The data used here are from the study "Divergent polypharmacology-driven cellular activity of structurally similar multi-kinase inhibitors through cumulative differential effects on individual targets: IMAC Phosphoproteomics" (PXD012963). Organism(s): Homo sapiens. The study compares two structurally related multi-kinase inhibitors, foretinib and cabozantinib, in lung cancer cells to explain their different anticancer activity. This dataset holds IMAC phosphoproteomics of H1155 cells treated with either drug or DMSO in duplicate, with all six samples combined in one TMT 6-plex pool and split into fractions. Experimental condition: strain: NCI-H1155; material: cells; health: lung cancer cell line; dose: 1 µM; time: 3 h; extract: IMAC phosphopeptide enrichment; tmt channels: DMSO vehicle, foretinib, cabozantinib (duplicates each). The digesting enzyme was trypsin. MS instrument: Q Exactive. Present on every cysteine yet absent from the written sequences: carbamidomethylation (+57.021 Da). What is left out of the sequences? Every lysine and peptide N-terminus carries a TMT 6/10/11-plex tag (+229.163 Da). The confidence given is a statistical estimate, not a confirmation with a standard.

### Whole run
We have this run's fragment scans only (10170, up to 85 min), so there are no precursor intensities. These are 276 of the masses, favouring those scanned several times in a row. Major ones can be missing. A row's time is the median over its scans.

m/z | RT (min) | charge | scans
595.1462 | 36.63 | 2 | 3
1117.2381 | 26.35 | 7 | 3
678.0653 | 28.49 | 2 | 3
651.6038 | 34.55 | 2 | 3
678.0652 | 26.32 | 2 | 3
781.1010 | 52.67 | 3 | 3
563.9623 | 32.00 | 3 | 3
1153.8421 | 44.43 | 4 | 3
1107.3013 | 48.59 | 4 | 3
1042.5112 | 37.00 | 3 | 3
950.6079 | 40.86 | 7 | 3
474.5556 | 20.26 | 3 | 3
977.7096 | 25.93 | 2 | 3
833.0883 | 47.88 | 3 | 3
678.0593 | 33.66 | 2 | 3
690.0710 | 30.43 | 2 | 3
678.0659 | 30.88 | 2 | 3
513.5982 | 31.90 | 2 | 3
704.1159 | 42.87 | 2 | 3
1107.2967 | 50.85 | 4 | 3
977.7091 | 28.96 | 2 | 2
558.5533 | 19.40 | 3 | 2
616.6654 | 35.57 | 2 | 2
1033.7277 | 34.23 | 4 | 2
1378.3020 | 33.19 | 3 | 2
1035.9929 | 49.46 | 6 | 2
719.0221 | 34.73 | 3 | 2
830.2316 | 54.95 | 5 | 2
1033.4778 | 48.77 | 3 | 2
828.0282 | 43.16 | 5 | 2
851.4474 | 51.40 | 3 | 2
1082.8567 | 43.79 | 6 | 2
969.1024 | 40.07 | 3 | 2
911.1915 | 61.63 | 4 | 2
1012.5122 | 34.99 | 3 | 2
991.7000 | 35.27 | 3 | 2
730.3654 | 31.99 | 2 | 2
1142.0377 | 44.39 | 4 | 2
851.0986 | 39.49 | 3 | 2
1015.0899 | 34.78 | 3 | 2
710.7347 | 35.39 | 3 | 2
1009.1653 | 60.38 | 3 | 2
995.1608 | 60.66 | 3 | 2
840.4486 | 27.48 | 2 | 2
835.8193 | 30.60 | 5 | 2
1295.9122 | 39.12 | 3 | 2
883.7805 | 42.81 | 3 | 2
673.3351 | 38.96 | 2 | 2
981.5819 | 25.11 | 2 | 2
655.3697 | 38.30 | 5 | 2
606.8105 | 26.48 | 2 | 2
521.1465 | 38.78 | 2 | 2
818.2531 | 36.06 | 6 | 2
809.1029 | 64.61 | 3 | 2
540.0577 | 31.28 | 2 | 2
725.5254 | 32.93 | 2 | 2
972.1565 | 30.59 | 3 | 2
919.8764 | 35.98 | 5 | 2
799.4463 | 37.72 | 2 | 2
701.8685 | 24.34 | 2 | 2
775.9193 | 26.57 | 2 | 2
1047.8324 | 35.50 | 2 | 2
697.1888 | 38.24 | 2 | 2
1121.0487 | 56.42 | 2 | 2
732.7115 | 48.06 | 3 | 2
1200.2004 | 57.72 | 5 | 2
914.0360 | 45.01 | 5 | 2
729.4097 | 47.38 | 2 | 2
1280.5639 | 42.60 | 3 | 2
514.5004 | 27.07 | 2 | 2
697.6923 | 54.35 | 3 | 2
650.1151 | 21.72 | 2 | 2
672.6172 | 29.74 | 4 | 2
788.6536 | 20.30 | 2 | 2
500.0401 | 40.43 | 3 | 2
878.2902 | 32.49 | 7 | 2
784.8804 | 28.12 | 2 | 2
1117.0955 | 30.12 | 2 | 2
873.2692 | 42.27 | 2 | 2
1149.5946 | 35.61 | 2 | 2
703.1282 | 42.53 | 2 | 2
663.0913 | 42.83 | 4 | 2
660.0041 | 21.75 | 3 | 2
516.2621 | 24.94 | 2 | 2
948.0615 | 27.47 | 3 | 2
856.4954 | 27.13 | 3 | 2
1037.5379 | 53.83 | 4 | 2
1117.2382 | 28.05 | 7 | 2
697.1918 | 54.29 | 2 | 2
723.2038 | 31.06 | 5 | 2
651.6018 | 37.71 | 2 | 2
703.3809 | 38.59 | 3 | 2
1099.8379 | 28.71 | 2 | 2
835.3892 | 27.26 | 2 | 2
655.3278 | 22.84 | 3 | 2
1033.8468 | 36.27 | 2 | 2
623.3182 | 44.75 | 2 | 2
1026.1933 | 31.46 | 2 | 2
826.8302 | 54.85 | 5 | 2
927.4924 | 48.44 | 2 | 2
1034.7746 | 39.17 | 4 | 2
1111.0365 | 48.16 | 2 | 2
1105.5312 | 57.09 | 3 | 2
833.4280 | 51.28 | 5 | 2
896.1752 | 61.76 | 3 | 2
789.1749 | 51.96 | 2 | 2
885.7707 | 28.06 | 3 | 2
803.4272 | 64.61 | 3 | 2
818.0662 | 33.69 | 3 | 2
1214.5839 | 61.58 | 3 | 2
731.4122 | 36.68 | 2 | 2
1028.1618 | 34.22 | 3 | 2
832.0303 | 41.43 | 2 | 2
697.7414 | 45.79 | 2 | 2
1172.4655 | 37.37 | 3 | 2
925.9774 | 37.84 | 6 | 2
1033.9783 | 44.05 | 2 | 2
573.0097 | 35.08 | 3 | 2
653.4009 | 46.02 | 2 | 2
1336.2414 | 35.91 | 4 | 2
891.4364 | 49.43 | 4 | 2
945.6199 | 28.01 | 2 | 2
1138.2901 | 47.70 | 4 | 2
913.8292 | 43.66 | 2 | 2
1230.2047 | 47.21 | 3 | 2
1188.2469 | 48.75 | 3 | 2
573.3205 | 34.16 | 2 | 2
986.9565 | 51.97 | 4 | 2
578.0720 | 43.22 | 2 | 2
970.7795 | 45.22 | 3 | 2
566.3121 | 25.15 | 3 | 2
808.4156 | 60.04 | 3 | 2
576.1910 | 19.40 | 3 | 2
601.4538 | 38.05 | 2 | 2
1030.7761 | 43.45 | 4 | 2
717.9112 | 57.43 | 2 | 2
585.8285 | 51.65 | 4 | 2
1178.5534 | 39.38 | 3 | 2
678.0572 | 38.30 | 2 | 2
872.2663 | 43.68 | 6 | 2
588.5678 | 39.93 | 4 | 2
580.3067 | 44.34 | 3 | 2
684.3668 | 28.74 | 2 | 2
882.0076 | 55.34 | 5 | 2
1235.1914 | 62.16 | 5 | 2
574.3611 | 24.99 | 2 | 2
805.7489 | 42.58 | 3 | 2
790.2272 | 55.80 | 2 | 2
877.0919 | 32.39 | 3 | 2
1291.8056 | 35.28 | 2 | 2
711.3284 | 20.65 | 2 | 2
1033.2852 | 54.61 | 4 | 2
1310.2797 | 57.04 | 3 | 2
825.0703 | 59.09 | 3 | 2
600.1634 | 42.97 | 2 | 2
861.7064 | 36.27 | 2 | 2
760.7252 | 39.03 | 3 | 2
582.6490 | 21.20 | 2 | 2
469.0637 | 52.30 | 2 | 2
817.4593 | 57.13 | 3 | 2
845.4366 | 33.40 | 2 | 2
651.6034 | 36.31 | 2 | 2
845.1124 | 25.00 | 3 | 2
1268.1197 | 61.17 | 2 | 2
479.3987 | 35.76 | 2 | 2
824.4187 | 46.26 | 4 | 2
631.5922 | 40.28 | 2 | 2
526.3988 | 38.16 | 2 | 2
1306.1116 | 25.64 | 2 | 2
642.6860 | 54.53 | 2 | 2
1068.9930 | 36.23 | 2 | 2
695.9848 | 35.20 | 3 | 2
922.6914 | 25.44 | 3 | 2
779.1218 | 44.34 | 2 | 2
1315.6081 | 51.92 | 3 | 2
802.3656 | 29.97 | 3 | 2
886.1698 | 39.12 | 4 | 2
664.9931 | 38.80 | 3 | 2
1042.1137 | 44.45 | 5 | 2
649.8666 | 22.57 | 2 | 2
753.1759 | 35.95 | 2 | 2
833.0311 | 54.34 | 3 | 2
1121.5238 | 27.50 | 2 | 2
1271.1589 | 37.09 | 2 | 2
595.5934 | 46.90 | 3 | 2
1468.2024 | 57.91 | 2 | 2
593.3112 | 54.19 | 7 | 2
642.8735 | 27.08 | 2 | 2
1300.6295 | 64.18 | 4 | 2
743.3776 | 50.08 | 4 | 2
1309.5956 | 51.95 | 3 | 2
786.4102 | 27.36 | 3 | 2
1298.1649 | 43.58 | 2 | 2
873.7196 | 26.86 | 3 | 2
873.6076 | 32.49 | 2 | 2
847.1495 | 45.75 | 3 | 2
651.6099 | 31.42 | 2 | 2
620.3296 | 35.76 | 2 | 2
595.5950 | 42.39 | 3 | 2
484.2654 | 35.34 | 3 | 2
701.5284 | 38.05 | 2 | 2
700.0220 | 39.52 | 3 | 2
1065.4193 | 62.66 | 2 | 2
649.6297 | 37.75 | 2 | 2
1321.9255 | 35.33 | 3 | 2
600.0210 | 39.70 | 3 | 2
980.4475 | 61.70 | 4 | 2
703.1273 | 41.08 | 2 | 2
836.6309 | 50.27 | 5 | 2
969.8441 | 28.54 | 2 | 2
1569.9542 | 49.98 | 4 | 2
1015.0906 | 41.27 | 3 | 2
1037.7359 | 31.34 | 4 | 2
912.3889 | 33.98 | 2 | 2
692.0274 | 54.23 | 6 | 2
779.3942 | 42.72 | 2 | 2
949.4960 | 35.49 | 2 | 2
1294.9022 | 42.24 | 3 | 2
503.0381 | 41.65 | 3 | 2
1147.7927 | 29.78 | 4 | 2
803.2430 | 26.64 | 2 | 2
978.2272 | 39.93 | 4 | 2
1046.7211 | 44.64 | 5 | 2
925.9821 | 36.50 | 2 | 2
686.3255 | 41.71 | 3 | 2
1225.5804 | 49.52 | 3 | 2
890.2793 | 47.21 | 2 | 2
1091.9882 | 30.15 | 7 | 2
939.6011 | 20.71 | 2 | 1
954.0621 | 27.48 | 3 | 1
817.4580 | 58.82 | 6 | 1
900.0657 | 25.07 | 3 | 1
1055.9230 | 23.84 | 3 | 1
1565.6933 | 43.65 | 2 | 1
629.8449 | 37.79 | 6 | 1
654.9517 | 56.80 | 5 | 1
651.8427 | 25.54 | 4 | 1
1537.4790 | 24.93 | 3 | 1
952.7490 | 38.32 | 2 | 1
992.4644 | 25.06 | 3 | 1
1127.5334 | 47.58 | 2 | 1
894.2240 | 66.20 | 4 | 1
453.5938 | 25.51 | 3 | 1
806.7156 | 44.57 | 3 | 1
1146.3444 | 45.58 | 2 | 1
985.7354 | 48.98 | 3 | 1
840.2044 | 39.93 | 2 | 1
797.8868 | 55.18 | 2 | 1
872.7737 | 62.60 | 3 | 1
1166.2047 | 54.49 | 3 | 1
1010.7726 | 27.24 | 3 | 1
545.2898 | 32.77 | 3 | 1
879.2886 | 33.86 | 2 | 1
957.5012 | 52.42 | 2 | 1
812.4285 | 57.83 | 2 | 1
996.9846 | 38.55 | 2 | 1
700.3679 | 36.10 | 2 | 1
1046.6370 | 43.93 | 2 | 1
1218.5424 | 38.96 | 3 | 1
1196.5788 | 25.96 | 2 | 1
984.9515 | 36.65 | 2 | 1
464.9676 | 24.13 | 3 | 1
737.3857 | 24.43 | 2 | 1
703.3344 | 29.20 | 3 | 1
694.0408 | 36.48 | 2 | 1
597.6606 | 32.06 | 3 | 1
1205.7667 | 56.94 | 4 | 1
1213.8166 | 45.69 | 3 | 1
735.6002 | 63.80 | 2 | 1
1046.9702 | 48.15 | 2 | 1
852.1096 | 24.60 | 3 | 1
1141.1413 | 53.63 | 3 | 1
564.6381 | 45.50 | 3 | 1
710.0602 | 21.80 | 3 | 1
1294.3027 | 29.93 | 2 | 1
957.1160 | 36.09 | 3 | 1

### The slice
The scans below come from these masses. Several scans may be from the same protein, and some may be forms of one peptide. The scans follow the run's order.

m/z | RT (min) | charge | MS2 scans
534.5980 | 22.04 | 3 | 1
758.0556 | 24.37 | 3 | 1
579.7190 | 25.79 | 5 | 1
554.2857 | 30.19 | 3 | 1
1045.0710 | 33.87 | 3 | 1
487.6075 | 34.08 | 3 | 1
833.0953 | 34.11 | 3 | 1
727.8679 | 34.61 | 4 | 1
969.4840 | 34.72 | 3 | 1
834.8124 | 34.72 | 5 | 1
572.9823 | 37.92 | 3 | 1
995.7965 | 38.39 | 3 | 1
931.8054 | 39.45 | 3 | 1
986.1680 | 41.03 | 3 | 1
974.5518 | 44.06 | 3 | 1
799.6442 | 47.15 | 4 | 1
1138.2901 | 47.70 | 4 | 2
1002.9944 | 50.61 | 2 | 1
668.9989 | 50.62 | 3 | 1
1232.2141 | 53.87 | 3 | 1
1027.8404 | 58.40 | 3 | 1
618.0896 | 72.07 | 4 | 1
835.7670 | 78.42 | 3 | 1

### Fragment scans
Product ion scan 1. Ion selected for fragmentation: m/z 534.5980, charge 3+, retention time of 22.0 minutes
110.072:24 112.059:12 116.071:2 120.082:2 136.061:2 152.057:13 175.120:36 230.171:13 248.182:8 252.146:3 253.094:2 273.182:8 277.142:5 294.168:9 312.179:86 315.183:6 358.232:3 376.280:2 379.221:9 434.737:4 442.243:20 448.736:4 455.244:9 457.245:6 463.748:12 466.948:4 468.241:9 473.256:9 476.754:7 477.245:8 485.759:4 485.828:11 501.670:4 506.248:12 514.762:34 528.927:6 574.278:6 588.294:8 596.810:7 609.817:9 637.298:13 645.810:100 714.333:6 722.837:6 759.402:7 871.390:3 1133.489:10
Top hit: QDRFHDFDHR
Estimated confidence: 99%
Source protein: Scaffold attachment factor B1 (SAFB, Q15424)
Fragment matches:
110.072 immonium H
120.082 immonium F
175.120 y(1)
230.171 tag ion
253.094 HD internal
294.168 y(2)-H2O
312.179 y(2)
315.183 b(3)++
358.232 b(1)
448.736 b(5)-NH3++
455.244 b(2)-H2O
457.245 b(5)++
473.256 b(2)
506.248 b(6)-NH3++
514.762 b(6)++
528.927 precursor-NH3+++
574.278 y(4)
588.294 b(7)++
637.298 b(8)-NH3++
645.810 b(8)++
714.333 b(9)++
759.402 b(4)-NH3

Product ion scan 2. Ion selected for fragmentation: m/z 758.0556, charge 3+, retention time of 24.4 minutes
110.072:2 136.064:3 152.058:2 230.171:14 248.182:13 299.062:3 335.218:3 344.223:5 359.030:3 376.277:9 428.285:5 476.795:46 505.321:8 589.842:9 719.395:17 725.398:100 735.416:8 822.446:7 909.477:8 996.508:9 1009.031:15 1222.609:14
Top hit: SRLTPVS[Phospho]PESSSTEEK
Estimated confidence: 80%
Other possibilities: SRLT[Phospho]PVSPESSSTEEK (prob. 10%); S[Phospho]RLTPVSPESSSTEEK (prob. 5%)
Localization is not certain.
Source protein: Sequestosome-1 (SQSTM1, Q13501)
Fragment matches for the first candidate:
230.171 tag ion
335.218 b(4)-H2O++
344.223 b(4)++
376.277 y(1)
476.795 b(7)-H3PO4++
505.321 y(2)
589.842 b(9)-H3PO4++
725.398 precursor-H3PO4+++
735.416 y(4)
822.446 y(5)
909.477 y(6)
996.508 y(7)
1222.609 y(9)

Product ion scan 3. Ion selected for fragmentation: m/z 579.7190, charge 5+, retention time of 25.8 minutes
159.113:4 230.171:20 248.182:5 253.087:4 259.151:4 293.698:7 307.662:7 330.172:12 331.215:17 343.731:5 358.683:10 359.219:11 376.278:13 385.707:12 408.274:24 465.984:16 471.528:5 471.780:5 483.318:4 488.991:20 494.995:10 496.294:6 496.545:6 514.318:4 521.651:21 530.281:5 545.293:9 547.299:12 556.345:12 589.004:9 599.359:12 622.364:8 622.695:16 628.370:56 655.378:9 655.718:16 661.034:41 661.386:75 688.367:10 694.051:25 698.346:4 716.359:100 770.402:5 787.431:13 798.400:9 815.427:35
Top hit: EWNGVVSESDS[Phospho]PVKRPGRK
Estimated confidence: 45%
Other possibilities: EWNGVVS[Phospho]ESDSPVKRPGRK (prob. 30%); EWNGVVSES[Phospho]DSPVKRPGRK (prob. 20%)
Localization is not certain.
Source protein: DNA ligase 1 (LIG1, P18858)
Fragment matches for the first candidate:
230.171 tag ion
331.215 a(1)
343.731 y(4)++
359.219 b(1)
376.278 y(1)
465.984 y(8)+++
521.651 y(9)+++
545.293 b(2)
589.004 y(11)+++
661.034 y(13)+++
688.367 a(4)
694.051 y(14)+++
698.346 b(4)-H2O
716.359 b(4)
787.431 a(5)
798.400 b(5)-NH3
815.427 b(5)

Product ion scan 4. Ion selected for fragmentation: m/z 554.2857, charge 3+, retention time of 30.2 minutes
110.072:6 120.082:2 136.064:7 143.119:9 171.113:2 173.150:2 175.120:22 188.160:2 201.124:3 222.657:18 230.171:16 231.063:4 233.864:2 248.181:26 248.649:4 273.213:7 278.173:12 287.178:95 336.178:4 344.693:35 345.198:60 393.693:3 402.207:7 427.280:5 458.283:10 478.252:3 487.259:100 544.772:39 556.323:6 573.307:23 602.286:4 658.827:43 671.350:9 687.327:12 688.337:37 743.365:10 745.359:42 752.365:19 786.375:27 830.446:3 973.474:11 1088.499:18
Top hit: N[Deamidated]LDDGIDDERLR
Estimated confidence: 99%
Source protein: Polyadenylate-binding protein 1 (PABPC1, P11940) (or a close relative)
Fragment matches:
143.119 GI-CO internal
171.113 GI internal
175.120 y(1)
222.657 y(3)++
230.171 tag ion
231.063 DD internal
278.173 y(4)-H2O++
287.178 y(4)++
336.178 y(5)-NH3++
344.693 y(5)++
345.198 b(1)
393.693 y(6)-NH3++
402.207 y(6)++
427.280 y(3)-NH3
458.283 b(2)
478.252 y(8)-H2O++
487.259 y(8)++
544.772 y(9)++
556.323 y(4)-NH3
573.307 b(3)
602.286 y(10)++
658.827 y(11)++
671.350 y(5)-NH3
687.327 b(10)++
688.337 b(4)
745.359 b(5)
786.375 y(6)-NH3
973.474 b(7)
1088.499 b(8)

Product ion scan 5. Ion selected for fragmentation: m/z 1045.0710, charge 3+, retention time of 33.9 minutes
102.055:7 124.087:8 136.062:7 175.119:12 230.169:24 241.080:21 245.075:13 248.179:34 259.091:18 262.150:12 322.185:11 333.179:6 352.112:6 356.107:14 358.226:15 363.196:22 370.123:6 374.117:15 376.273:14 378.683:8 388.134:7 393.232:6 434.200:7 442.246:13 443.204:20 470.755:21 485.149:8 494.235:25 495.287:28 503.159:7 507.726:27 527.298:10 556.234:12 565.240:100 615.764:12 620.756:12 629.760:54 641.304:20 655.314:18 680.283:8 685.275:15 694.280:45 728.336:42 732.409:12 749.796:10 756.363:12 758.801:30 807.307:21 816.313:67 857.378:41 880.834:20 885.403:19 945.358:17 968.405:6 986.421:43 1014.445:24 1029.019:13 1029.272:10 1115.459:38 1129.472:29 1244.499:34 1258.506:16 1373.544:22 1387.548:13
Top hit: QHCTEEDEEEDEEEEEESFMTSR
Estimated confidence: 99%
Source protein: Serine/threonine-protein phosphatase 4 regulatory subunit 2 (PPP4R2, Q9NY27)
Fragment matches:
102.055 immonium E
175.119 y(1)
230.169 tag ion
241.080 EE-H2O internal
245.075 ED internal
259.091 EE internal
262.150 y(2)
356.107 EED-H2O internal
358.226 b(1)
363.196 y(3)
370.123 EEE-H2O internal
374.117 EED internal
378.683 b(4)++
388.134 EEE internal
434.200 b(5)-H2O++
443.204 b(5)++
494.235 y(4)
495.287 b(2)
503.159 EEDE internal
507.726 b(6)++
556.234 b(7)-H2O++
565.240 b(7)++
620.756 b(8)-H2O++
629.760 b(8)++
641.304 y(5)
655.314 b(3)
685.275 b(9)-H2O++
694.280 b(9)++
728.336 y(6)
749.796 b(10)-H2O++
756.363 b(4)
758.801 b(10)++
807.307 b(11)-H2O++
816.313 b(11)++
857.378 y(7)
880.834 b(12)++
885.403 b(5)
945.358 b(13)++
968.405 y(8)-H2O
986.421 y(8)
1014.445 b(6)
1115.459 y(9)
1129.472 b(7)
1244.499 y(10)
1258.506 b(8)
1373.544 y(11)
1387.548 b(9)

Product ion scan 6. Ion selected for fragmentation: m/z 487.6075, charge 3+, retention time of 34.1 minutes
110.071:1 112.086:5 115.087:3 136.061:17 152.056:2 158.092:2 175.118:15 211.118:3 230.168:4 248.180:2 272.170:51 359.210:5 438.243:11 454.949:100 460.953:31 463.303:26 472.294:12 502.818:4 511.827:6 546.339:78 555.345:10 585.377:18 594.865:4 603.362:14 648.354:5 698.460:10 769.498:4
Top hit: ELLLARPS[Phospho]PR
Estimated confidence: 99%
Source protein: Transmembrane protein 179 (TMEM179, Q6ZVK1)
Fragment matches:
112.086 immonium R-NH3
158.092 y(1)-NH3
175.118 y(1)
230.168 tag ion
272.170 y(2)
359.210 b(1)
438.243 y(4)-H3PO4
454.949 precursor-H3PO4+++
463.303 b(6)++
472.294 b(2)
502.818 b(7)-H2O++
511.827 b(7)++
546.339 b(8)-H3PO4++
585.377 b(3)
594.865 b(9)-H3PO4++
698.460 b(4)
769.498 b(5)

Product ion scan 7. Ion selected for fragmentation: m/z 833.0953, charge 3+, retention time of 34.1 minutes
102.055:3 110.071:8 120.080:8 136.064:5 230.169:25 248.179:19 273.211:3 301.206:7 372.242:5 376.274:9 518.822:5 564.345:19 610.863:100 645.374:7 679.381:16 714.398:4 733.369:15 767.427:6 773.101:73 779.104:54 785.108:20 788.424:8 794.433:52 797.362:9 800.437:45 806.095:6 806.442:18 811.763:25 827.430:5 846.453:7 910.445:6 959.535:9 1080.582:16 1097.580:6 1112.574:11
Top hit: AAM[Oxidation]YDIISS[Phospho]PSKDSTK
Estimated confidence: 95%
Other possibilities: AAM[Oxidation]YDIIS[Phospho]SPSKDSTK (prob. 5%)
Localization is not certain.
Source protein: Nipped-B-like protein (NIPBL, Q6KC79)
Fragment matches for the first candidate:
230.169 tag ion
273.211 a(1)
301.206 b(1)
372.242 b(2)
376.274 y(1)
518.822 y(5)++
564.345 y(3)
610.863 y(7)++
645.374 y(8)-H3PO4++
679.381 y(4)
733.369 b(5)-CH4SO
794.433 y(10)++
797.362 b(5)
800.437 precursor-H3PO4+++
811.763 precursor-CH4SO+++
827.430 precursor-NH3+++
846.453 b(6)-CH4SO
910.445 b(6)
959.535 b(7)-CH4SO

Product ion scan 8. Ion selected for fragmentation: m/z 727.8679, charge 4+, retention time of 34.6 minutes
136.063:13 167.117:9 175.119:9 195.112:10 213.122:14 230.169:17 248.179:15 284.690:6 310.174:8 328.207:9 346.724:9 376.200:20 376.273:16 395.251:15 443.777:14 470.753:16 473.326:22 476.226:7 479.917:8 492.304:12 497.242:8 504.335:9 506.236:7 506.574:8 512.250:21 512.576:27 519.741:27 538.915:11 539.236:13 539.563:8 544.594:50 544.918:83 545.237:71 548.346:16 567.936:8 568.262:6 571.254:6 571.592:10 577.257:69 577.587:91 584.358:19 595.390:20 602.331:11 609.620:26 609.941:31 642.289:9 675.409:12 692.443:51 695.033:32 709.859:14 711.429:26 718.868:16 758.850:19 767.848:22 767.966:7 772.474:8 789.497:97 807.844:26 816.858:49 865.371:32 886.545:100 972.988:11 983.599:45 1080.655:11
Top hit: RLS[Phospho]SS[Phospho]ESPQRDPPPPPPPPPLLR via the M+2 peak
Estimated confidence: 40%
Other possibilities: RLS[Phospho]SSES[Phospho]PQRDPPPPPPPPPLLR via the M+2 peak (prob. 30%); RLSS[Phospho]S[Phospho]ESPQRDPPPPPPPPPLLR via the M+2 peak (prob. 10%); RLS[Phospho]S[Phospho]SESPQRDPPPPPPPPPLLR via the M+2 peak (prob. 10%)
Localization is not certain.
Source protein: Testis-specific Y-encoded-like protein 2 (TSPYL2, Q9H2G4)
Fragment matches for the first candidate:
167.117 PP-CO internal
175.119 y(1)
195.112 PP internal
230.169 tag ion
284.690 b(3)-H3PO4++
328.207 b(4)-H3PO4++
346.724 y(6)++
395.251 y(7)++
443.777 y(8)++
476.226 b(6)-H3PO4++
492.304 y(9)++
497.242 PQRD internal
519.741 b(7)-H3PO4++
568.262 b(8)-H3PO4++
577.257 b(12)+++
577.587 b(12)+++ isotope
595.390 y(5)
675.409 y(6)-NH3
692.443 y(6)
772.474 y(7)-NH3
789.497 y(7)
807.844 b(11)-H2O++
816.858 b(11)++
865.371 b(12)++
886.545 y(8)
983.599 y(9)
1080.655 y(10)

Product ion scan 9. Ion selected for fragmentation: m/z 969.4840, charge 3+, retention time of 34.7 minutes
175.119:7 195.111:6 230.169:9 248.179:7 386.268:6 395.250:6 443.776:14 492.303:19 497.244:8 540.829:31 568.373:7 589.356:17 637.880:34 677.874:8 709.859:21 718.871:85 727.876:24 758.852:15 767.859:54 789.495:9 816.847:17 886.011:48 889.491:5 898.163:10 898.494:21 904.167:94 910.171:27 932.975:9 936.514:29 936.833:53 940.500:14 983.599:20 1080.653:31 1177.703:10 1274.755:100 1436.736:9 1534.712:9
Top hit: RLS[Phospho]SSES[Phospho]PQRDPPPPPPPPPLLR
Estimated confidence: 30%
Other possibilities: RLSSS[Phospho]ES[Phospho]PQRDPPPPPPPPPLLR (prob. 25%); RLSS[Phospho]SES[Phospho]PQRDPPPPPPPPPLLR (prob. 20%)
Localization is not certain.
Source protein: Testis-specific Y-encoded-like protein 2 (TSPYL2, Q9H2G4), if the peptide is right
Fragment matches for the first candidate:
175.119 y(1)
195.111 PP internal
230.169 tag ion
386.268 b(1)
395.250 y(7)++
443.776 y(8)++
492.303 y(9)++
497.244 PQRD internal
540.829 y(10)++
568.373 b(3)-H3PO4
589.356 y(11)++
637.880 y(12)++
767.859 b(11)-H3PO4++
789.495 y(7)
816.847 b(11)++
936.833 precursor-H3PO4+++
983.599 y(9)
1080.653 y(10)
1177.703 y(11)
1274.755 y(12)
1534.712 b(11)-H3PO4

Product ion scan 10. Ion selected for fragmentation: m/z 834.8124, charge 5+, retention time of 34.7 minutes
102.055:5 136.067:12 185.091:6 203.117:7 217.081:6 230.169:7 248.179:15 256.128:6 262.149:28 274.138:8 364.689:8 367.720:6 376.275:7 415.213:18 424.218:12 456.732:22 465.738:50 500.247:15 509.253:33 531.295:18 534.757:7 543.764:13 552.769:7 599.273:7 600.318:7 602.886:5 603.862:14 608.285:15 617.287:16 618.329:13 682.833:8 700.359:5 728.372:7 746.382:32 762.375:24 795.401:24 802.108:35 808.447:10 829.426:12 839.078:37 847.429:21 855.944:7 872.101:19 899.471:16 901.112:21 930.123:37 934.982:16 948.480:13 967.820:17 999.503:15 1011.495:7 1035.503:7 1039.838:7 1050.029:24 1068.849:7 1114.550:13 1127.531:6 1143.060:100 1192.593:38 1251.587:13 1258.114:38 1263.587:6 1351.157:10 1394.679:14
Top hit: ETASQTTSSEISSVM[Oxidation]VGETEASSSSQDKDKDSR via the M+2 peak
Estimated confidence: 99%
Source protein: Serine/threonine-protein phosphatase 4 regulatory subunit 2 (PPP4R2, Q9NY27)
Fragment matches:
102.055 immonium E
217.081 SE internal
230.169 tag ion
256.128 SSV-H2O internal
262.149 y(2)
274.138 SSV internal
367.720 y(4)++
531.295 b(3)
600.318 b(4)-H2O
603.862 y(6)++
618.329 b(4)
700.359 y(15)+++
728.372 b(5)-H2O
746.382 b(5)
762.375 y(17)+++
795.401 y(18)+++
829.426 b(6)-H2O
847.429 b(6)
855.944 y(11)++
899.471 y(12)++
934.982 y(13)++
948.480 b(7)
999.503 y(14)++
1035.503 b(8)
1050.029 y(15)++
1114.550 y(16)++
1143.060 y(17)++
1192.593 y(18)++
1251.587 b(10)

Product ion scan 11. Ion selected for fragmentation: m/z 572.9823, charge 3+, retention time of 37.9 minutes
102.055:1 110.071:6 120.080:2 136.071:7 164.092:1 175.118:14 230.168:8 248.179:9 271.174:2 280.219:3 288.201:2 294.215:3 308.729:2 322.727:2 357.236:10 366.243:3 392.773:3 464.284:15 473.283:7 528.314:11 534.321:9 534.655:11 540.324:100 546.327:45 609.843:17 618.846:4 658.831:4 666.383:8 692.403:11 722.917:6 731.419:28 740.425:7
Top hit: KGS[Phospho]VDQYLLR
Estimated confidence: 99%
Source protein: E3 ubiquitin-protein ligase RNF169 (RNF169, Q8NCN4)
Fragment matches:
175.118 y(1)
230.168 tag ion
271.174 y(2)-NH3
288.201 y(2)
294.215 b(1)++
322.727 b(2)++
357.236 b(3)-H3PO4++
464.284 b(5)-H3PO4++
528.314 b(6)-H3PO4++
540.324 precursor-H3PO4+++
609.843 b(7)-H3PO4++
658.831 b(7)++
666.383 b(8)-H3PO4++
692.403 y(5)

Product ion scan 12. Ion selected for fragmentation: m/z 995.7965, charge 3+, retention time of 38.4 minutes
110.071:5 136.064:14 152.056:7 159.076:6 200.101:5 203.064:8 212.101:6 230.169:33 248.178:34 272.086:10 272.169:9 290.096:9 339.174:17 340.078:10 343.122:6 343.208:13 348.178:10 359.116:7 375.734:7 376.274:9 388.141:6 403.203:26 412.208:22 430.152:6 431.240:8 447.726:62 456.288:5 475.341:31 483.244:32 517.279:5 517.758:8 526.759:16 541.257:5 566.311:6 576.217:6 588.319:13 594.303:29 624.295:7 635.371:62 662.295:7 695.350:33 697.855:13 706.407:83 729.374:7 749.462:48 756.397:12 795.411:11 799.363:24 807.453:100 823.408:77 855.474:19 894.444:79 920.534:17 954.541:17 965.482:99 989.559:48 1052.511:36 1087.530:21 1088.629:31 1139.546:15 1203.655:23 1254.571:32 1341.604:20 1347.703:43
Top hit: GGSYTQAASSDSAQGSDVS[Phospho]LTACKV
Estimated confidence: 99%
Source protein: HLA class I histocompatibility antigen, A alpha chain (HLA-A, P04439)
Fragment matches:
159.076 AS internal
200.101 QA internal
203.064 SD internal
230.169 tag ion
272.086 SSD-H2O internal
290.096 SSD internal
388.141 QGSD internal
431.240 b(3)
475.341 y(2)
566.311 a(4)
594.303 b(4)
635.371 y(3)
695.350 b(5)
706.407 y(4)
795.411 a(6)
807.453 y(5)
823.408 b(6)
894.444 b(7)
920.534 y(6)
965.482 b(8)
989.559 y(7)-H3PO4
1052.511 b(9)
1087.530 y(7)
1088.629 y(8)-H3PO4
1139.546 b(10)
1203.655 y(9)-H3PO4
1254.571 b(11)
1341.604 b(12)
1347.703 y(11)-H3PO4

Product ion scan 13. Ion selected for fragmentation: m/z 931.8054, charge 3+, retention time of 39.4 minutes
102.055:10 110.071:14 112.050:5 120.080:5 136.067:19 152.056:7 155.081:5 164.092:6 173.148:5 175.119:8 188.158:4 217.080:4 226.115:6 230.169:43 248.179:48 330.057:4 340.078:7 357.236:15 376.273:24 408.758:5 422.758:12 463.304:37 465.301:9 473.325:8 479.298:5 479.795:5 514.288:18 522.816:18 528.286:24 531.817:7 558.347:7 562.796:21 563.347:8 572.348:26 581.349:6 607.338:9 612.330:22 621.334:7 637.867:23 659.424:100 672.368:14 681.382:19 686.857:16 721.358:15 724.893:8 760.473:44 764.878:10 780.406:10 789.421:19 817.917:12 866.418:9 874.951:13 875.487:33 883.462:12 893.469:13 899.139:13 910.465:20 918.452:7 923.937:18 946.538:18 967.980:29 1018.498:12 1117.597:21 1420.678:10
Top hit: KGS[Phospho]MISVMSSEGNADTPVSK via the M+1 peak
Estimated confidence: 99%
Source protein: Neurofibromin (NF1, P21359)
Fragment matches:
102.055 immonium E
217.080 SE internal
230.169 tag ion
357.236 b(3)-H3PO4++
376.273 y(1)
422.758 b(4)-H3PO4++
463.304 y(2)
479.298 b(5)-H3PO4++
479.795 b(5)-H3PO4++ isotope
522.816 b(6)-H3PO4++
528.286 b(5)++
562.796 b(6)-H2O++
572.348 b(7)-H3PO4++
612.330 b(7)-H2O++
621.334 b(7)++
637.867 b(8)-H3PO4++
659.424 y(4)
681.382 b(9)-H3PO4++
686.857 b(8)++
721.358 b(9)-H2O++
724.893 b(10)-H3PO4++
760.473 y(5)
764.878 b(10)-H2O++
789.421 b(11)-H3PO4++
874.951 b(13)-H3PO4++
875.487 y(6)
910.465 b(14)-H3PO4++
923.937 b(13)++
946.538 y(7)
967.980 b(15)-H3PO4++
1018.498 b(16)-H3PO4++
1117.597 y(9)

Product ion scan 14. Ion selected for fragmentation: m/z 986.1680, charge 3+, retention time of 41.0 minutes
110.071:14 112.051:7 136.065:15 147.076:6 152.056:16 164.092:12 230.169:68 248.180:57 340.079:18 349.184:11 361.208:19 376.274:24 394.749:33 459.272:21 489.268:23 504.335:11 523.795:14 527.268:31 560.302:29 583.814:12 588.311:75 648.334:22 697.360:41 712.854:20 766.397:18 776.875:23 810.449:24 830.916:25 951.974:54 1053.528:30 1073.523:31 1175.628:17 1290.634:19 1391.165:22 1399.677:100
Top hit: MQAHIQDLEEQLDEEEGARQK via the M+1 peak
Estimated confidence: 99%
Source protein: Myosin-10 (MYH10, P35580)
Fragment matches:
110.071 immonium H
230.169 tag ion
349.184 b(4)++
361.208 b(1)
376.274 y(1)
394.749 y(5)++
459.272 y(6)++
489.268 b(2)
504.335 y(2)
523.795 y(7)++
527.268 b(7)++
560.302 b(3)
583.814 b(8)++
588.311 y(8)++
648.334 b(9)++
697.360 b(4)
712.854 b(10)++
766.397 y(11)++
776.875 b(11)++
810.449 b(5)
830.916 y(12)++
951.974 y(14)++
1053.528 b(7)
1073.523 y(16)++
1175.628 y(8)
1290.634 y(9)

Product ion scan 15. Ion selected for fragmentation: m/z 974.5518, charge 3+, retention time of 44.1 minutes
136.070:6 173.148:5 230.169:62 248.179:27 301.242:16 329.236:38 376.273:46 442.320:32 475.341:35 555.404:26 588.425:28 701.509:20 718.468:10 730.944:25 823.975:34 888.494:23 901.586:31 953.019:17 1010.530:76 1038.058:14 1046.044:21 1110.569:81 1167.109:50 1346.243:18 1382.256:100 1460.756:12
Top hit: VIIYQEKQGEEEDAEIIVK via the M+1 peak
Estimated confidence: 99%
Source protein: Poly(U)-binding-splicing factor PUF60 (PUF60, Q9UHX1)
Fragment matches:
230.169 tag ion
301.242 a(1)
329.236 b(1)
376.273 y(1)
442.320 b(2)
475.341 y(2)
555.404 b(3)
588.425 y(3)
701.509 y(4)
718.468 b(4)
730.944 b(8)++
823.975 b(10)++
888.494 b(11)++
901.586 y(6)
953.019 b(12)++
1010.530 b(13)++
1038.058 y(14)++
1046.044 b(14)++
1110.569 b(15)++
1167.109 b(16)++
1460.756 y(11)

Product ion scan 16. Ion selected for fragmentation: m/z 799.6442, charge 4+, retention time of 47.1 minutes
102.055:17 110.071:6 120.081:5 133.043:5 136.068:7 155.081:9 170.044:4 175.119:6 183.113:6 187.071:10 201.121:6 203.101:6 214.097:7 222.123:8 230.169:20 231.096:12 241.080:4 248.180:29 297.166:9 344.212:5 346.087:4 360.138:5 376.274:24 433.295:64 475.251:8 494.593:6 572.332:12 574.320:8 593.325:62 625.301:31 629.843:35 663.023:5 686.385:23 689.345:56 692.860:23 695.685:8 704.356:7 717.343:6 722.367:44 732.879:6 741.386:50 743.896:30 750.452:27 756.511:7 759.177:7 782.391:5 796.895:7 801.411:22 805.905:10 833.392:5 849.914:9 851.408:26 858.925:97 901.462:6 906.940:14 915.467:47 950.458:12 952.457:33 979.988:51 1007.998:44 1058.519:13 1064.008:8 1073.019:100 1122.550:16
Top hit: NMVDPKDIDDDLEGEVTEECGK
Estimated confidence: 99%
Source protein: Poly(U)-binding-splicing factor PUF60 (PUF60, Q9UHX1)
Fragment matches:
102.055 immonium E
133.043 immonium C(cam)
183.113 VT-H2O internal
187.071 EG internal
201.121 VT internal
203.101 TE-CO internal
230.169 tag ion
231.096 TE internal
297.166 y(3)++
344.212 b(1)
346.087 DDD internal
360.138 TEE internal
376.274 y(1)
433.295 y(2)
475.251 b(2)
572.332 b(6)++
574.320 b(3)
593.325 y(3)
629.843 b(7)++
686.385 b(8)++
689.345 b(4)
704.356 y(4)-H2O
722.367 y(4)
743.896 b(9)++
801.411 b(10)++
833.392 y(5)-H2O
849.914 b(11)-H2O++
851.408 y(5)
858.925 b(11)++
915.467 b(12)++
952.457 y(6)
979.988 b(13)++
1064.008 b(15)-H2O++
1073.019 b(15)++
1122.550 b(16)++

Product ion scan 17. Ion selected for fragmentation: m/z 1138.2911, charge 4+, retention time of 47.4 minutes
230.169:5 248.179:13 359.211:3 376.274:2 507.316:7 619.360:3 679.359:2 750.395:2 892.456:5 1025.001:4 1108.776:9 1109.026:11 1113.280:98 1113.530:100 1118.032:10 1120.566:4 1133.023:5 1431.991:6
Top hit: unassigned

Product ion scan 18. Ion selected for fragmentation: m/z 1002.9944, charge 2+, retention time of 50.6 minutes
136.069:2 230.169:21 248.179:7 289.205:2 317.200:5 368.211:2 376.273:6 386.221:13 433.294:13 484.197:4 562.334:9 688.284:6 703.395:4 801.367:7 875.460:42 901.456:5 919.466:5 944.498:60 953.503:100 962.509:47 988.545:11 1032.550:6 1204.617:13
Top hit: SS[Phospho]GFISELPSEEGK
Estimated confidence: 95%
Source protein: F-actin-uncapping protein LRRC16A (CARMIL1, Q5VZK9)
Fragment matches:
230.169 tag ion
289.205 a(1)
317.200 b(1)
376.273 y(1)
386.221 b(2)-H3PO4
433.294 y(2)
484.197 b(2)
562.334 y(3)
688.284 b(4)
703.395 b(5)-H3PO4
801.367 b(5)
875.460 y(6)
919.466 b(7)-H3PO4
988.545 y(7)
1032.550 b(8)-H3PO4
1204.617 y(9)

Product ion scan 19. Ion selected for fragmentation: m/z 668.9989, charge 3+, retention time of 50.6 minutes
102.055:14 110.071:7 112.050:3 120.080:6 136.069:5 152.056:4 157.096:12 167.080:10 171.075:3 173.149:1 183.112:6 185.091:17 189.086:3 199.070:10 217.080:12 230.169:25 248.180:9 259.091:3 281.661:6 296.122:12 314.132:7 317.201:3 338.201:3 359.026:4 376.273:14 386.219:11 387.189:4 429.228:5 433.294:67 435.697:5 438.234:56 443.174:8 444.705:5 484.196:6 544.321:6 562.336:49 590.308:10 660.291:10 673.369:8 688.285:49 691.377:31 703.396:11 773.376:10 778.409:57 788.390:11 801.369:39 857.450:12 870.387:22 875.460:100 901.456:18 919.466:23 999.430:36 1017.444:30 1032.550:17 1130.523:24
The same neutral mass as scan 18, at another charge and at about the same time. Shared peaks include that scan's b(1), b(2), b(4), b(5), y(1), y(2), y(3) and y(6).
Top hit: SS[Phospho]GFISELPSEEGK
Estimated confidence: 90%
Other possibilities: S[Phospho]SGFISELPSEEGK (prob. 5%)
Localization is not certain.
Source protein: F-actin-uncapping protein LRRC16A (CARMIL1, Q5VZK9)
Fragment matches for the first candidate:
102.055 immonium E
120.080 immonium F
157.096 PS-CO internal
167.080 PS-H2O internal
185.091 PS internal
189.086 SE-CO internal
199.070 SE-H2O internal
217.080 SE internal
230.169 tag ion
259.091 EE internal
296.122 PSE-H2O internal
314.132 PSE internal
317.201 b(1)
376.273 y(1)
386.219 b(2)-H3PO4
429.228 y(6)-H2O++
433.294 y(2)
438.234 y(6)++
443.174 PSEE internal
484.196 b(2)
544.321 y(3)-H2O
562.336 y(3)
590.308 b(4)-H3PO4
660.291 a(4)
673.369 y(4)-H2O
688.285 b(4)
691.377 y(4)
703.396 b(5)-H3PO4
773.376 a(5)
778.409 y(5)
801.369 b(5)
857.450 y(6)-H2O
870.387 b(6)-H2O
875.460 y(6)
919.466 b(7)-H3PO4
999.430 b(7)-H2O
1017.444 b(7)
1032.550 b(8)-H3PO4
1130.523 b(8)

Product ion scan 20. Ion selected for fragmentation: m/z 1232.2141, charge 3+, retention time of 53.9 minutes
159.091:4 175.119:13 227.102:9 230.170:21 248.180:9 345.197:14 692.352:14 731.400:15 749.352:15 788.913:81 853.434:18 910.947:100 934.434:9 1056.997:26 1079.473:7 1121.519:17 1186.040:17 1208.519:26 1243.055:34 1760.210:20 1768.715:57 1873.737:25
Top hit: DCMLANGKLDEDYEEEDEEEESLMWR via the M+1 peak
Estimated confidence: 99%
Source protein: Endoribonuclease Dicer (DICER1, Q9UPY3)
Fragment matches:
159.091 immonium W
175.119 y(1)
230.170 tag ion
345.197 b(1)
692.352 y(5)
731.400 b(9)++
749.352 b(4)
788.913 b(10)++
853.434 b(11)++
910.947 b(12)++
934.434 b(6)
1056.997 b(14)++
1079.473 y(8)
1121.519 b(15)++
1186.040 b(16)++
1208.519 y(9)
1873.737 y(14)

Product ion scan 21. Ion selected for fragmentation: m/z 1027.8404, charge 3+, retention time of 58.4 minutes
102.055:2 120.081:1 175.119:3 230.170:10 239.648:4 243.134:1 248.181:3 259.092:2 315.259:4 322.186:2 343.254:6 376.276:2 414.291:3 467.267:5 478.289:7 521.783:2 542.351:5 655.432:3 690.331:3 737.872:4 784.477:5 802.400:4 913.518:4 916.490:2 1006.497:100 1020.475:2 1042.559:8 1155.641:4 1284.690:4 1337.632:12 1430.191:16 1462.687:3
Top hit: IAQLEEELEEEQSNM[Oxidation]ELLNDRFR via the M+1 peak
Estimated confidence: 65%
Other possibilities: IAQLEEELEEEQSN[Deamidated]M[Oxidation]ELLNDRFR (prob. 25%); IAQLEEELEEEQ[Deamidated]SNM[Oxidation]ELLNDRFR (prob. 5%)
The 1 Da shift has two readings: isotope or deamidation.
Source protein: Myosin-10 (MYH10, P35580)
Fragment matches for the first candidate:
102.055 immonium E
120.081 immonium F
175.119 y(1)
230.170 tag ion
239.648 y(3)++
315.259 a(1)
322.186 y(2)
343.254 b(1)
414.291 b(2)
467.267 y(7)++
478.289 y(3)
542.351 b(3)
655.432 b(4)
690.331 y(5)-NH3
784.477 b(5)
913.518 b(6)
916.490 y(7)-NH3
1042.559 b(7)
1155.641 b(8)
1284.690 b(9)

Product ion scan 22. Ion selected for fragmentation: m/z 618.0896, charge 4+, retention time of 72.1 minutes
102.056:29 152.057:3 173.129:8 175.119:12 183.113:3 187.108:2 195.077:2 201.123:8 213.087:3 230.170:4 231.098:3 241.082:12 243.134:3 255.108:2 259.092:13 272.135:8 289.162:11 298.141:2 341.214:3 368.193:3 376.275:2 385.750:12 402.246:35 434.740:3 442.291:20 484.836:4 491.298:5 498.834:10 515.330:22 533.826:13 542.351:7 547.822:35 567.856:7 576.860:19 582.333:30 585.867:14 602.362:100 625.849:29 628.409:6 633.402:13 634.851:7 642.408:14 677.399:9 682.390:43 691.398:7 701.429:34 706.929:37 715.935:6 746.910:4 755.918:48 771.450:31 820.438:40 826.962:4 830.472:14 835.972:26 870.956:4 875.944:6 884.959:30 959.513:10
Top hit: KNS[Phospho]LISSLEEEVSILNR
Estimated confidence: 99%
Source protein: Nuclear mitotic apparatus protein 1 (NUMA1, Q14980)
Fragment matches:
102.056 immonium E
173.129 IS-CO internal
175.119 y(1)
183.113 IS-H2O internal
187.108 VS internal
201.123 IS internal
230.170 tag ion
231.098 EE-CO internal
241.082 EE-H2O internal
243.134 LE internal
259.092 EE internal
272.135 y(2)-NH3
289.162 y(2)
385.750 b(3)-H3PO4++
402.246 y(3)
434.740 b(3)++
442.291 b(4)-H3PO4++
498.834 b(5)-H3PO4++
515.330 y(4)
542.351 b(6)-H3PO4++
547.822 b(5)++
582.333 b(6)-H2O++
585.867 b(7)-H3PO4++
602.362 y(5)
625.849 b(7)-H2O++
634.851 b(7)++
642.408 b(8)-H3PO4++
682.390 b(8)-H2O++
691.398 b(8)++
701.429 y(6)
706.929 b(9)-H3PO4++
746.910 b(9)-H2O++
755.918 b(9)++
771.450 b(10)-H3PO4++
820.438 b(10)++
830.472 y(7)
835.972 b(11)-H3PO4++
884.959 b(11)++
959.513 y(8)

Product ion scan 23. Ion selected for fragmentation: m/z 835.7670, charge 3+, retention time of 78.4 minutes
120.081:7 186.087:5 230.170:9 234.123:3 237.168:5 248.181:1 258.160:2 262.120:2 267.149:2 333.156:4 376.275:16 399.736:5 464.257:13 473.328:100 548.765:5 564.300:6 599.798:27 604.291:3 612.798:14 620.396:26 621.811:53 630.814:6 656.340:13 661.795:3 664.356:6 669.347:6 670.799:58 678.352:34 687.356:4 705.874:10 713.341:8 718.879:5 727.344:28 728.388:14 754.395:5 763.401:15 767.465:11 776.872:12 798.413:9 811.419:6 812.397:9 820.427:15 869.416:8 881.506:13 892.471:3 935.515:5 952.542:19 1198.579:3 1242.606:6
Top hit: ERITS[Phospho]EAEDLVANFFPK via the M+1 peak
Estimated confidence: 75%
Other possibilities: ERIT[Phospho]SEAEDLVANFFPK via the M+1 peak (prob. 25%)
Localization is not certain.
Source protein: Proteasome activator complex subunit 3 (PSME3, P61289)
Fragment matches for the first candidate:
120.081 immonium F
186.087 AN internal
230.170 tag ion
234.123 NF-CO internal
237.168 y(2)++
258.160 b(2)++
262.120 NF internal
333.156 ANF internal
376.275 y(1)
399.736 b(5)-H3PO4++
464.257 b(6)-H3PO4++
473.328 y(2)
548.765 b(7)++
564.300 b(8)-H3PO4++
620.396 y(3)
621.811 b(9)-H3PO4++
661.795 b(9)-H2O++
670.799 b(9)++
678.352 b(10)-H3PO4++
727.344 b(10)++
763.401 b(12)-H3PO4++
767.465 y(4)
776.872 b(11)++
812.397 b(12)++
820.427 b(13)-H3PO4++
869.416 b(13)++
881.506 y(5)
935.515 y(6)-NH3
952.542 y(6)
1242.606 b(9)-H3PO4

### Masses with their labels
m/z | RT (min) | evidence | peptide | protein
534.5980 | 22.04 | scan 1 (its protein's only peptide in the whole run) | QDRFHDFDHR | SAFB (rests on one peptide)
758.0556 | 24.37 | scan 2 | SRLTPVS[Phospho]PESSSTEEK (site uncertain) | SQSTM1
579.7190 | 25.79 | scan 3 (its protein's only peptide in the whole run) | EWNGVVSESDS[Phospho]PVKRPGRK (site uncertain) | LIG1 (rests on one peptide)
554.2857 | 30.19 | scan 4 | N[Deamidated]LDDGIDDERLR | PABPC1 (or a close relative)
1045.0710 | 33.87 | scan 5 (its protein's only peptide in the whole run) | QHCTEEDEEEDEEEEEESFMTSR | PPP4R2 (rests on one peptide)
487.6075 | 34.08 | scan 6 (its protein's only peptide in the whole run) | ELLLARPS[Phospho]PR | TMEM179 (rests on one peptide)
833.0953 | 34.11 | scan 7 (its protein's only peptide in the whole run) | AAM[Oxidation]YDIISS[Phospho]PSKDSTK (site uncertain) | NIPBL (rests on one peptide)
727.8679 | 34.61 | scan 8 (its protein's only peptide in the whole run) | RLS[Phospho]SS[Phospho]ESPQRDPPPPPPPPPLLR via the M+2 peak (site uncertain) | TSPYL2 (rests on one peptide)
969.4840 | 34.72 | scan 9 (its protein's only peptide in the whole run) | RLS[Phospho]SSES[Phospho]PQRDPPPPPPPPPLLR (only a guess) | TSPYL2, if the peptide is right (rests on one peptide)
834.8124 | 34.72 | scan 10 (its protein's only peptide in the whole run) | ETASQTTSSEISSVM[Oxidation]VGETEASSSSQDKDKDSR via the M+2 peak | PPP4R2 (rests on one peptide)
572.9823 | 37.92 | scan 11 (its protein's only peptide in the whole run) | KGS[Phospho]VDQYLLR | RNF169 (rests on one peptide)
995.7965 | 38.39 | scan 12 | GGSYTQAASSDSAQGSDVS[Phospho]LTACKV | HLA-A
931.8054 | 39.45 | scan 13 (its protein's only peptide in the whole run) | KGS[Phospho]MISVMSSEGNADTPVSK via the M+1 peak | NF1 (rests on one peptide)
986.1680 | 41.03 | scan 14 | MQAHIQDLEEQLDEEEGARQK via the M+1 peak | MYH10
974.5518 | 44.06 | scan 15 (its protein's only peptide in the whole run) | VIIYQEKQGEEEDAEIIVK via the M+1 peak | PUF60 (rests on one peptide)
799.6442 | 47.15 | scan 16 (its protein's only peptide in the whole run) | NMVDPKDIDDDLEGEVTEECGK | PUF60 (rests on one peptide)
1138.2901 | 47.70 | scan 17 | unknown | -
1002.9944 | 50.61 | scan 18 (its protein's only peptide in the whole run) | SS[Phospho]GFISELPSEEGK | CARMIL1 (rests on one peptide)
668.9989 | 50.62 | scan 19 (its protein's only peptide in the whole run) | SS[Phospho]GFISELPSEEGK (site uncertain) | CARMIL1 (rests on one peptide)
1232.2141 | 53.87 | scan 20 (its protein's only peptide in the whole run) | DCMLANGKLDEDYEEEDEEEESLMWR via the M+1 peak | DICER1 (rests on one peptide)
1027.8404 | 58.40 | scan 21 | IAQLEEELEEEQSNM[Oxidation]ELLNDRFR via the M+1 peak (uncertain) | MYH10
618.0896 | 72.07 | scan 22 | KNS[Phospho]LISSLEEEVSILNR | NUMA1
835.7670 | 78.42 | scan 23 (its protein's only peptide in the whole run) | ERITS[Phospho]EAEDLVANFFPK via the M+1 peak (site uncertain) | PSME3 (rests on one peptide)

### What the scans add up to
- Scans 5 and 10: 2 peptides of Serine/threonine-protein phosphatase 4 regulatory subunit 2 (PPP4R2, Q9NY27). These scans cover residues 258-290 and 294-316 of its 417 residues.
- Scans 14 and 21: 2 peptides of Myosin-10 (MYH10, P35580). These scans cover residues 948-968 and 1738-1760 of its 1976 residues.
- Scans 15 and 16: 2 peptides of Poly(U)-binding-splicing factor PUF60 (PUF60, Q9UHX1). These scans cover residues 468-489 and 496-514 of its 559 residues.